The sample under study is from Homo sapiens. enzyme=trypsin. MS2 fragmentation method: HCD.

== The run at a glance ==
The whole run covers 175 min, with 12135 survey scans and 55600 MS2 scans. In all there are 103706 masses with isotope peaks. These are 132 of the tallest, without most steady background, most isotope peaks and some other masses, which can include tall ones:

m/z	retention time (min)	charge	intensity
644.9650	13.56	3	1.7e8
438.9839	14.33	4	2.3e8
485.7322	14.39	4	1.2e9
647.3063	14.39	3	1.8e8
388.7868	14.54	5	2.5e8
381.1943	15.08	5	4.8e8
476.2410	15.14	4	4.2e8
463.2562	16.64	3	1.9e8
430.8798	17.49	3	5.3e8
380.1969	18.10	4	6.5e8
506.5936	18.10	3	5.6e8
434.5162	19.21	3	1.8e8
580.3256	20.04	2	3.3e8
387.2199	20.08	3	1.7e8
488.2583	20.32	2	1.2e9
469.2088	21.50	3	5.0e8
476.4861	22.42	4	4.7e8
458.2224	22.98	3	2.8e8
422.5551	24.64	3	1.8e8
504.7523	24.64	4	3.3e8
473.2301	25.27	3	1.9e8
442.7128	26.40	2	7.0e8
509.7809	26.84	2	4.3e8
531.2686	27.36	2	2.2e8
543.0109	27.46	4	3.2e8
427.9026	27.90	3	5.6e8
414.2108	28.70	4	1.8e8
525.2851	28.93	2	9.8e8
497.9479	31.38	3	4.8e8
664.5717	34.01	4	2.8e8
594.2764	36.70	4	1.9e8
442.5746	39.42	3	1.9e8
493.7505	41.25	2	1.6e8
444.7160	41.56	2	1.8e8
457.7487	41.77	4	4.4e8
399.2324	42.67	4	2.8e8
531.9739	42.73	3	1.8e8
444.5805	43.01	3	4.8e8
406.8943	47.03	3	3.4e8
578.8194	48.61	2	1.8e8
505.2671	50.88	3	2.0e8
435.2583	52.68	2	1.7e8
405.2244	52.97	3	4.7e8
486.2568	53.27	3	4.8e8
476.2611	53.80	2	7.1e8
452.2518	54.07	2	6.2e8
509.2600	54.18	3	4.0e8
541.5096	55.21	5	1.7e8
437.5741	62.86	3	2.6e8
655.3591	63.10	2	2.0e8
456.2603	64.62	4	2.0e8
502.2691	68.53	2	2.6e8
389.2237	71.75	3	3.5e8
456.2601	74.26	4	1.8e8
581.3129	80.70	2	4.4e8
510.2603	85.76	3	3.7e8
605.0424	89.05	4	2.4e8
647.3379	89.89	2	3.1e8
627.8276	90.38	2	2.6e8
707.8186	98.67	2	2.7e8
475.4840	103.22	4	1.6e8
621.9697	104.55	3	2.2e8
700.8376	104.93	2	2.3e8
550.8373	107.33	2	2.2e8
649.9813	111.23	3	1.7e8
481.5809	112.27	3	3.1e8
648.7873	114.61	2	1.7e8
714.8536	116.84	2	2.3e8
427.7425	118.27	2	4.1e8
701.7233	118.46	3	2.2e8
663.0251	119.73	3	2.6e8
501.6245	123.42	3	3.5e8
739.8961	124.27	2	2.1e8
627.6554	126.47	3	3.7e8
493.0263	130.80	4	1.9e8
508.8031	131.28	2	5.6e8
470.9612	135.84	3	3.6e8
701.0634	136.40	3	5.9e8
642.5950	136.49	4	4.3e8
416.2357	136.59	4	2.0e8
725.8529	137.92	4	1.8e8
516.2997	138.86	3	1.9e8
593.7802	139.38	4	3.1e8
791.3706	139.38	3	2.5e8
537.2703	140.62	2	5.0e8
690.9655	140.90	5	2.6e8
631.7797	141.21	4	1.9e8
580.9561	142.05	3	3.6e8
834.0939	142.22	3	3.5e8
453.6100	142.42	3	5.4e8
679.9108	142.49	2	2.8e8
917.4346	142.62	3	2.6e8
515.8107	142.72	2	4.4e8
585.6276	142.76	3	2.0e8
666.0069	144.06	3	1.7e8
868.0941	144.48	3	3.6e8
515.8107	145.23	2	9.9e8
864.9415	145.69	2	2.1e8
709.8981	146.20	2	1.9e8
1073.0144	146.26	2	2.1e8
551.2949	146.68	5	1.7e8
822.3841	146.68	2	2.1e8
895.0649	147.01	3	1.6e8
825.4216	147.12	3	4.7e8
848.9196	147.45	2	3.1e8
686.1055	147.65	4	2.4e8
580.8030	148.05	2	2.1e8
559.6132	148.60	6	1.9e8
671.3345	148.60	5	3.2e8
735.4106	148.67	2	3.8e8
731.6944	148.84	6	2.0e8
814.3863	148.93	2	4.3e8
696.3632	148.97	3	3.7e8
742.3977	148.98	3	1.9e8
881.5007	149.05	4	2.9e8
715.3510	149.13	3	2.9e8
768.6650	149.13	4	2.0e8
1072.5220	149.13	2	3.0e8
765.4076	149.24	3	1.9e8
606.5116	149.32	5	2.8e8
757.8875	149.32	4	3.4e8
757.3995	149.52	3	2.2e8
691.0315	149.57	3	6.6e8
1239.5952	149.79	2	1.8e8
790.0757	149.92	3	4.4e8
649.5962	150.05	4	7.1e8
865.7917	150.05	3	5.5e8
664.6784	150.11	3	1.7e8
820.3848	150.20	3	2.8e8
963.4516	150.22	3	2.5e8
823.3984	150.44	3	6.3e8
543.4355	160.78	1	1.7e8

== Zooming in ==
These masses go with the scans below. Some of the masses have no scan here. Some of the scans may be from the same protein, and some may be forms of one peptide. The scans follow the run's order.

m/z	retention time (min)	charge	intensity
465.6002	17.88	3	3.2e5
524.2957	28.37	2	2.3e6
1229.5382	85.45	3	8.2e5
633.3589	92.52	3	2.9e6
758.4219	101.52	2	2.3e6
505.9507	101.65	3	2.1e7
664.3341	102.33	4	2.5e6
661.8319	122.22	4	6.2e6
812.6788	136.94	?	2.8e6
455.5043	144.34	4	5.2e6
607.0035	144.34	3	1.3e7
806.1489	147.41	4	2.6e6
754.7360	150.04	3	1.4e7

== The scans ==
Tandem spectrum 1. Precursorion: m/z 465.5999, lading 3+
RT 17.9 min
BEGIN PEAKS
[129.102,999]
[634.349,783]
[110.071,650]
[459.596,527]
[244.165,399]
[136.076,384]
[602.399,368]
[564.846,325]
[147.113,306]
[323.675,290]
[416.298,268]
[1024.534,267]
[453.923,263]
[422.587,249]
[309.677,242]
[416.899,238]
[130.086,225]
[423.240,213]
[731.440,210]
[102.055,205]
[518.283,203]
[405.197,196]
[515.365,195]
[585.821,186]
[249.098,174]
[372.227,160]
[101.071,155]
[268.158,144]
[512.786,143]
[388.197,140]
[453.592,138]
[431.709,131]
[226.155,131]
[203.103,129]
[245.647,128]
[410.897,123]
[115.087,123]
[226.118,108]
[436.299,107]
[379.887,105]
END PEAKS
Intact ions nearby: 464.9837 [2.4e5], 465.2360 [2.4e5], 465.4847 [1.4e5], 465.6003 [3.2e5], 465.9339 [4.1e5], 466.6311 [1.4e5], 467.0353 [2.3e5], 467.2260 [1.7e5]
ID: EHRIQESVLRK
ID confidence: 99%
Other candidates: none
Protein: Dynein regulatory complex subunit 4 (GAS8, O95995)
Peak identities: y1+ = 147.113, y3+ = 416.298, y4+ = 515.365, y5+ = 602.399, y6+ = 731.440, y9++ = 564.846, y10+++ = 422.587, y1-H2O+ = 129.102, y1-NH3+ = 130.086, b2-H2O+ = 249.098, b3-H2O+ = 405.197, b3-H2O++ = 203.103, b4-H2O+ = 518.283, b5-H2O++ = 323.675, b6-H2O++ = 388.197, b7-H2O++ = 431.709, a1+ = 102.055, p-H2O+++ = 459.596, Imm-Q = 101.071, Imm-H = 110.071

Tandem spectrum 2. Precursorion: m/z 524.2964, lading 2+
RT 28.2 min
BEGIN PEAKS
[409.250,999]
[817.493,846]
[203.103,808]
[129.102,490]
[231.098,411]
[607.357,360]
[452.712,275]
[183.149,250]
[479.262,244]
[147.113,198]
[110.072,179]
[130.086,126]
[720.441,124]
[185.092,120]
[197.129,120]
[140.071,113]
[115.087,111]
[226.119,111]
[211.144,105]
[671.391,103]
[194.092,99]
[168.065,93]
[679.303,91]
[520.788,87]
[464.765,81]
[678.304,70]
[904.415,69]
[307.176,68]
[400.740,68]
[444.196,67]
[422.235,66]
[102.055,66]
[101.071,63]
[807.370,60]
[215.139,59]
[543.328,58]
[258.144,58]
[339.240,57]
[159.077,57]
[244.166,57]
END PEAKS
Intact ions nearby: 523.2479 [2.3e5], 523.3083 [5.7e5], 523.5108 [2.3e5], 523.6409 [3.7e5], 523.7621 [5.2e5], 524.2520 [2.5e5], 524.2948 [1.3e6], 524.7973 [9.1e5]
ID: TEPIKGFQK
ID confidence: 99%
Other candidates: none
Protein: Lipoamide acyltransferase component of branched-chain alpha-keto acid dehydrogenase complex, mitochondrial (DBT, P11182)
Peak identities: y1+ = 147.113, y4+ = 479.262, y5+ = 607.357, y6+ = 720.441, y7+ = 817.493, y7++ = 409.250, b2+ = 231.098, y1-H2O+ = 129.102, y1-NH3+ = 130.086, y2-NH3+ = 258.144, y7-NH3++ = 400.740, y8-H2O++ = 464.765, a2+ = 203.103, internal PI-CO = 183.149, internal PI = 211.144, internal PIK = 339.240, internal PIKGF = 543.328, internal PIKGFQ = 671.391, Imm-Q = 101.071, Imm-E = 102.055

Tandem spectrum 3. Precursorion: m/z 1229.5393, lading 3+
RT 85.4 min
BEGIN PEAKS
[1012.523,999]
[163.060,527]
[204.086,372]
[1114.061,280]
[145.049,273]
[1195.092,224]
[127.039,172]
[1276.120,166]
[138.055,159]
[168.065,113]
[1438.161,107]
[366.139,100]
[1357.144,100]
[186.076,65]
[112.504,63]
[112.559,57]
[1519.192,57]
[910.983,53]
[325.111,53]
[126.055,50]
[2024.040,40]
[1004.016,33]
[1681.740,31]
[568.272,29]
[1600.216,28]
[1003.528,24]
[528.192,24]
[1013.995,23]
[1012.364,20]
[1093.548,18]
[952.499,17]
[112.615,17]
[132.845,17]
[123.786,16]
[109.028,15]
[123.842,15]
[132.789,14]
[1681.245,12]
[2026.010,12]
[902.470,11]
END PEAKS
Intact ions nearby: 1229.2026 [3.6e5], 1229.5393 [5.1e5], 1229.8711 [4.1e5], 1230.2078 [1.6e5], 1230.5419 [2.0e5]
ID: not identified

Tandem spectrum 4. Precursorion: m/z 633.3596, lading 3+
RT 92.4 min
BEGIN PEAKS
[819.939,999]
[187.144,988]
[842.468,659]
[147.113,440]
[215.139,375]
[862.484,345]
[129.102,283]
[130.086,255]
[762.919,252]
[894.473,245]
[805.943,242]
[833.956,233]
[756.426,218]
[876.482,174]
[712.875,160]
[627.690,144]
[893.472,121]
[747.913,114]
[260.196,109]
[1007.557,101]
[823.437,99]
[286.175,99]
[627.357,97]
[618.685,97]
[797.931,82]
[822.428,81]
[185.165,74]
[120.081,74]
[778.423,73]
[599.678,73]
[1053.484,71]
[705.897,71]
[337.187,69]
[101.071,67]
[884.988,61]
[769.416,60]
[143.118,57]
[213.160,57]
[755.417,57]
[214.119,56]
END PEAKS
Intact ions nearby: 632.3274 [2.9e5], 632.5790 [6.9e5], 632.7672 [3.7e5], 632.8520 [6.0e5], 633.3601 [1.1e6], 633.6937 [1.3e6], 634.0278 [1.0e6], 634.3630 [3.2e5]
ID: TLATPAVRRLAMENNIK
ID confidence: 90%
Other candidates: none
Protein: Lipoamide acyltransferase component of branched-chain alpha-keto acid dehydrogenase complex, mitochondrial (DBT, P11182)
Peak identities: y1+ = 147.113, y2+ = 260.196, y13++ = 756.426, y15++ = 842.468, y16+++ = 599.678, b2+ = 215.139, b3+ = 286.175, b13++ = 705.897, b14++ = 762.919, b15++ = 819.939, b16++ = 876.482, y1-H2O+ = 129.102, y1-NH3+ = 130.086, y13-NH3++ = 747.913, y15-NH3++ = 833.956, a2+ = 187.144, p-H2O+++ = 627.357, p-H2O+++ 13C = 627.690

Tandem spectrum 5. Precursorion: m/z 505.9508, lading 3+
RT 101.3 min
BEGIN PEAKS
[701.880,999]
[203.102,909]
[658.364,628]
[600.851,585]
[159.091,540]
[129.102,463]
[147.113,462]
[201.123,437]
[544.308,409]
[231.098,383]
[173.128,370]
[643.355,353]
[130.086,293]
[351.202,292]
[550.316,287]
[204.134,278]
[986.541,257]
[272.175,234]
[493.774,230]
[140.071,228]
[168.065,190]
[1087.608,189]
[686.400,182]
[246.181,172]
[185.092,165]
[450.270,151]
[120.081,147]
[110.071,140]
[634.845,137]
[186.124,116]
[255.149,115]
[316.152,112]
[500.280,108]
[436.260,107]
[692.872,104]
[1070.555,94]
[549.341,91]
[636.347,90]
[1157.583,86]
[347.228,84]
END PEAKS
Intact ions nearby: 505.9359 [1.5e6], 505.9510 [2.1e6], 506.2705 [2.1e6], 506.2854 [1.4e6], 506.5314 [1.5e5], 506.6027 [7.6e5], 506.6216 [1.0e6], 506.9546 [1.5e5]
ID: LSDIGEGIREVTVK
ID confidence: 99%
Other candidates: none
Protein: Lipoamide acyltransferase component of branched-chain alpha-keto acid dehydrogenase complex, mitochondrial (DBT, P11182)
Peak identities: y1+ = 147.113, y2+ = 246.181, y3+ = 347.228, y10+ = 1087.608, y10++ = 544.308, y11++ = 600.851, y12++ = 658.364, y13++ = 701.880, b2+ = 201.123, b3+ = 316.152, b10+ = 1070.555, y1-H2O+ = 129.102, y1-NH3+ = 130.086, y13-H2O++ = 692.872, a2+ = 173.128, p-NH3+++ = 500.280
Apparently also in the isolation window: TEWLDGKHVVFGK, charge 3, m/z 505.94; its peaks: y2+ = 204.134, b2+ = 231.098, y3+ = 351.202, y4+ = 450.270, y5+ = 549.341, y6+ = 686.400, y9+ = 986.541

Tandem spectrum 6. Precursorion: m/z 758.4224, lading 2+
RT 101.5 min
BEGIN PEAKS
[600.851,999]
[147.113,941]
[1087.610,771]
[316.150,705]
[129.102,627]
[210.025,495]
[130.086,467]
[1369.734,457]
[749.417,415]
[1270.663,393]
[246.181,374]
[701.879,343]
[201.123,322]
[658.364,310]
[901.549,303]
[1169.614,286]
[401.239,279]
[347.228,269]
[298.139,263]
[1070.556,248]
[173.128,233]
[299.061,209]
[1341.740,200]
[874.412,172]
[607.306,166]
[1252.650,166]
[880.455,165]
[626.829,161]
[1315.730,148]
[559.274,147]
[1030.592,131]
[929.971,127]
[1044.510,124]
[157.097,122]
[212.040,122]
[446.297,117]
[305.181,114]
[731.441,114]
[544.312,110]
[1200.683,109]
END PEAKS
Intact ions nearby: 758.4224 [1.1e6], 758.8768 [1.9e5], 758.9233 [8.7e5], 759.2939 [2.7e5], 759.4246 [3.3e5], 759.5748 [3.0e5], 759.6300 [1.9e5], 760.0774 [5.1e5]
The same neutral mass as scan 5, in a different charge state and at about the same time. Shared peaks include that scan's y1+, y2+, y3+, y10+, y10++, y11++, y12++ and y13++.
ID: LSDIGEGIREVTVK
ID confidence: 99%
Other candidates: none
Protein: Lipoamide acyltransferase component of branched-chain alpha-keto acid dehydrogenase complex, mitochondrial (DBT, P11182)
Peak identities: y1+ = 147.113, y2+ = 246.181, y3+ = 347.228, y4+ = 446.297, y6+ = 731.441, y8+ = 901.549, y9+ = 1030.592, y10+ = 1087.610, y10++ = 544.312, y11+ = 1200.683, y11++ = 600.851, y12+ = 1315.730, y12++ = 658.364, y13++ = 701.879, b2+ = 201.123, b3+ = 316.150, b10+ = 1070.556, b11+ = 1169.614, b12+ = 1270.663, b13+ = 1369.734, y1-H2O+ = 129.102, y1-NH3+ = 130.086, b3-H2O+ = 298.139, b12-H2O+ = 1252.650, b12-H2O++ = 626.829, a2+ = 173.128, a13+ = 1341.740, p-H2O++ = 749.417

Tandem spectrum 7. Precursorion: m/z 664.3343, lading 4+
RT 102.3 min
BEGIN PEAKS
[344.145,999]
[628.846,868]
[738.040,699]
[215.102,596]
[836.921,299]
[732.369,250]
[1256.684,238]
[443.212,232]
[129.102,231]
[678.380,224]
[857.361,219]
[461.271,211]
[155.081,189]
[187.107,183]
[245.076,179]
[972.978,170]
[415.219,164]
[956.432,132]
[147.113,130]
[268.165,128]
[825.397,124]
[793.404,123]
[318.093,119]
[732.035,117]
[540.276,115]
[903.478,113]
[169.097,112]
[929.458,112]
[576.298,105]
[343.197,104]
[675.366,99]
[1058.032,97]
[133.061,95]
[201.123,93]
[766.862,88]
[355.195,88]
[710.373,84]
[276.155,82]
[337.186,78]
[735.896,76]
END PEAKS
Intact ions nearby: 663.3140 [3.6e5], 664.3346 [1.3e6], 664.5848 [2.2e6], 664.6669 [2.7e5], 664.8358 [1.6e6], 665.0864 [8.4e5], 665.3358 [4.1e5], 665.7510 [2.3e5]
ID: VDEVPGLSGQSDDVPAGKDIVDGKEK
ID confidence: 99%
Other candidates: none
Protein: Breast carcinoma-amplified sequence 1 (BCAS1, O75363)
Peak identities: y1+ = 147.113, y2+ = 276.155, y4+ = 461.271, y5+ = 576.298, y6+ = 675.366, y8+ = 903.478, y12+ = 1256.684, y12++ = 628.846, y13++ = 678.380, y14++ = 735.896, y15++ = 793.404, y16++ = 836.921, y18++ = 929.458, y19++ = 972.978, y21++ = 1058.032, y22+++ = 738.040, b2+ = 215.102, b3+ = 344.145, b4+ = 443.212, b7+ = 710.373, y1-H2O+ = 129.102, a2+ = 187.107, a4+ = 415.219, internal PG = 155.081, internal PA = 169.097, internal LS = 201.123, internal DE = 245.076, internal PGL = 268.165, internal SDD = 318.093, internal PGLS = 355.195, internal PGLSGQ = 540.276

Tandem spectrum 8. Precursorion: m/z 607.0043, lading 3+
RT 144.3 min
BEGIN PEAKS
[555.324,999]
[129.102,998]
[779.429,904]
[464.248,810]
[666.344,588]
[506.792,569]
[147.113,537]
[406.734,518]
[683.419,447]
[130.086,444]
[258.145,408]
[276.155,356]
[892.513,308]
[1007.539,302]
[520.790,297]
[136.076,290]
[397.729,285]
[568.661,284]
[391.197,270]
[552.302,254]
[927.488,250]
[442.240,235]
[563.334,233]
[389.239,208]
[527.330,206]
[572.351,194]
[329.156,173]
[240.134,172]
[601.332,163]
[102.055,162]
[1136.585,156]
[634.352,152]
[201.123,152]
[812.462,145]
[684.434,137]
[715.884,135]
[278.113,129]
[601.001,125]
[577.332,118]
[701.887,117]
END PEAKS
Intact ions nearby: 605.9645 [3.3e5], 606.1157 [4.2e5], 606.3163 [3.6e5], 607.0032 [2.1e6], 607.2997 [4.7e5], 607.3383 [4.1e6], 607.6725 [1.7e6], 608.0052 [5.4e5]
ID: DGRILKEDILNYLEK
ID confidence: 99%
Other candidates: none
Protein: Lipoamide acyltransferase component of branched-chain alpha-keto acid dehydrogenase complex, mitochondrial (DBT, P11182)
Peak identities: y1+ = 147.113, y2+ = 276.155, y3+ = 389.239, y4+ = 552.302, y5+ = 666.344, y6+ = 779.429, y7+ = 892.513, y8+ = 1007.539, y9+ = 1136.585, y14+++ = 568.661, b3+ = 329.156, b4+ = 442.240, b5+ = 555.324, b6+ = 683.419, b7+ = 812.462, b7++ = 406.734, b8+ = 927.488, b8++ = 464.248, b9++ = 520.790, b10++ = 577.332, b11++ = 634.352, b12++ = 715.884, y1-H2O+ = 129.102, y1-NH3+ = 130.086, y2-H2O+ = 258.145, b7-H2O++ = 397.729, a5+ = 527.330, p-H2O+++ = 601.001, p-NH3+++ = 601.332, internal NY = 278.113, internal LNY = 391.197, Imm-E = 102.055, Imm-Y = 136.076

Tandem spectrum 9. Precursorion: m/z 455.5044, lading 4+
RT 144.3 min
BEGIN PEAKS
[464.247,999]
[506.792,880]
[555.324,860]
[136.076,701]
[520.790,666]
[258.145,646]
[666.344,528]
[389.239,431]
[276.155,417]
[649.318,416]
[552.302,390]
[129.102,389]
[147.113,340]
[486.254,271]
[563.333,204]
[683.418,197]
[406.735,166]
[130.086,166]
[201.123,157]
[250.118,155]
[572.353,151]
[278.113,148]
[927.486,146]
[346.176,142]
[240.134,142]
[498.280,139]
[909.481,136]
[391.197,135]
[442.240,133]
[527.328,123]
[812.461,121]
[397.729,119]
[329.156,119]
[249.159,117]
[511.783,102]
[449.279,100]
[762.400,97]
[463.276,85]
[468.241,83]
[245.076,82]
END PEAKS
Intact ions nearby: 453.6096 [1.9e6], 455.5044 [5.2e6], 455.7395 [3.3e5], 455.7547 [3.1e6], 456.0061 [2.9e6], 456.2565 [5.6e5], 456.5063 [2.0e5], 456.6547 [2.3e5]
Same neutral mass as scan 8, at another charge and at about the same time. Recurring here: scan 8's b8+, b8++, b9++, y1+, y2+, y3+, y4+ and y5+.
ID: DGRILKEDILNYLEK
ID confidence: 99%
Other candidates: none
Protein: Lipoamide acyltransferase component of branched-chain alpha-keto acid dehydrogenase complex, mitochondrial (DBT, P11182)
Peak identities: y1+ = 147.113, y2+ = 276.155, y3+ = 389.239, y4+ = 552.302, y5+ = 666.344, b3+ = 329.156, b4+ = 442.240, b5+ = 555.324, b6+ = 683.418, b7+ = 812.461, b7++ = 406.735, b8+ = 927.486, b8++ = 464.247, b9++ = 520.790, y1-H2O+ = 129.102, y1-NH3+ = 130.086, y2-H2O+ = 258.145, y5-NH3+ = 649.318, y6-NH3+ = 762.400, b7-H2O++ = 397.729, b8-H2O+ = 909.481, b9-H2O++ = 511.783, a5+ = 527.328, internal ED = 245.076, internal NY-CO = 250.118, internal NY = 278.113, internal LNY = 391.197, internal LKED = 486.254, Imm-Y = 136.076

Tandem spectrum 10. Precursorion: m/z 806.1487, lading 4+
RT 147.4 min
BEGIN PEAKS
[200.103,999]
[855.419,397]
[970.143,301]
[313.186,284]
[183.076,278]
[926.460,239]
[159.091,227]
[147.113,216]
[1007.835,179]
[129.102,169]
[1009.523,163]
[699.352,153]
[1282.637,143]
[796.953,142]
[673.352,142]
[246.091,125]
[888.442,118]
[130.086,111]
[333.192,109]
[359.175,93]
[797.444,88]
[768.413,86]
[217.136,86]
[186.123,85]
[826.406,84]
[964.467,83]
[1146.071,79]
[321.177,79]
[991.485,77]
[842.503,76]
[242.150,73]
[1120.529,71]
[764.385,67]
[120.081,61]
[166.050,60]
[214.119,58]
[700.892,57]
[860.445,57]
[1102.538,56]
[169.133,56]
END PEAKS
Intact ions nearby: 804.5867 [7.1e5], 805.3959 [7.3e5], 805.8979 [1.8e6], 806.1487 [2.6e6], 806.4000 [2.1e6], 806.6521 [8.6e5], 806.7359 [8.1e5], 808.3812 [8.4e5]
ID: AQIMNVSWSADHRVIDGATMSRFSNLWK isolated at M+1
ID confidence: 75%
Other candidates: AQIMN(+0.98)VSWSADHRVIDGATMSRFSNLWK, 15%
Protein: Lipoamide acyltransferase component of branched-chain alpha-keto acid dehydrogenase complex, mitochondrial (DBT, P11182)
Peak identities (top candidate): y1+ = 147.113, y2+ = 333.192, y12++ = 699.352, y17++ = 1009.523, y17+++ = 673.352, y20++ = 1146.071, y20+++ = 764.385, y21+++ = 826.406, y22++ = 1282.637, y22+++ = 855.419, y23+++ = 888.442, y24+++ = 926.460, y25+++ = 970.143, y26+++ = 1007.835, b2+ = 200.103, b3+ = 313.186, y1-H2O+ = 129.102, y1-NH3+ = 130.086, b2-NH3+ = 183.076, internal NV-CO = 186.123, internal NV = 214.119, internal QI = 242.150, internal MN = 246.091, internal IMN = 359.175, Imm-F = 120.081, Imm-W = 159.091

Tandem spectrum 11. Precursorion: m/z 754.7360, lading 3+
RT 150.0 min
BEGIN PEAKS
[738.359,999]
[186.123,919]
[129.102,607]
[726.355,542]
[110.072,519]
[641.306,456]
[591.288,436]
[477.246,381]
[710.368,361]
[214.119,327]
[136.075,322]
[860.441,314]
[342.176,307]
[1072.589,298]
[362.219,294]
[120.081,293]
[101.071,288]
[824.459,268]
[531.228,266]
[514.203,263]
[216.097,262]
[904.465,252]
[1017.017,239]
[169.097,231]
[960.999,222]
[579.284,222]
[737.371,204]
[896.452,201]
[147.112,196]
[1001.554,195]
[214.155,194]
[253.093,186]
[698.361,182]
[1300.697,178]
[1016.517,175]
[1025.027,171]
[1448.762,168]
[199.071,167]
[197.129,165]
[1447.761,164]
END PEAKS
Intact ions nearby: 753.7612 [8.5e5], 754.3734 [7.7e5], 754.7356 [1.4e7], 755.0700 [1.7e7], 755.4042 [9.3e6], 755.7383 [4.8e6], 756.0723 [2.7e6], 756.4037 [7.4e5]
ID: NVQIC(+57.02)SIFDIATELNRLQK
ID confidence: 90%
Other candidates: none
Protein: Lipoamide acyltransferase component of branched-chain alpha-keto acid dehydrogenase complex, mitochondrial (DBT, P11182)
Peak identities: y1+ = 147.112, y8+ = 1001.554, y9+ = 1072.589, y11+ = 1300.697, y12+ = 1447.761, y14++ = 824.459, y15++ = 904.465, y16++ = 960.999, y17++ = 1025.027, b2+ = 214.119, b3+ = 342.176, y1-H2O+ = 129.102, y17-NH3++ = 1016.517, a2+ = 186.123, Imm-Q = 101.071, Imm-F = 120.081, y17-NH3++ 13C = 1017.017, y12+ 13C = 1448.762

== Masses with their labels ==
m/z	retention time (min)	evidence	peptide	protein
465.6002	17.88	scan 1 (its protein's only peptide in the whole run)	EHRIQESVLRK	GAS8 (rests on one peptide)
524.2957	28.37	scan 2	TEPIKGFQK	DBT
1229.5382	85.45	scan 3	unknown	-
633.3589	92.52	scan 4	TLATPAVRRLAMENNIK	DBT
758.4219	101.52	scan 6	LSDIGEGIREVTVK	DBT
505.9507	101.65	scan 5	LSDIGEGIREVTVK	DBT
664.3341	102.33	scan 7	VDEVPGLSGQSDDVPAGKDIVDGKEK	BCAS1
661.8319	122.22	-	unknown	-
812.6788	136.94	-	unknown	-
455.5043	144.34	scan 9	DGRILKEDILNYLEK	DBT
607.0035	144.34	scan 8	DGRILKEDILNYLEK	DBT
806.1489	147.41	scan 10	AQIMNVSWSADHRVIDGATMSRFSNLWK isolated at M+1 (uncertain)	DBT
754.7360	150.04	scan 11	NVQIC(+57.02)SIFDIATELNRLQK	DBT

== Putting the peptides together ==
- Scans 2, 4, 5, 6, 8, 9, 10 and 11: 6 peptides of Lipoamide acyltransferase component of branched-chain alpha-keto acid dehydrogenase complex, mitochondrial (DBT, P11182). These scans cover residues 69-82, 171-187, 197-211, 253-261, 361-379 and 441-468 of its 482 residues.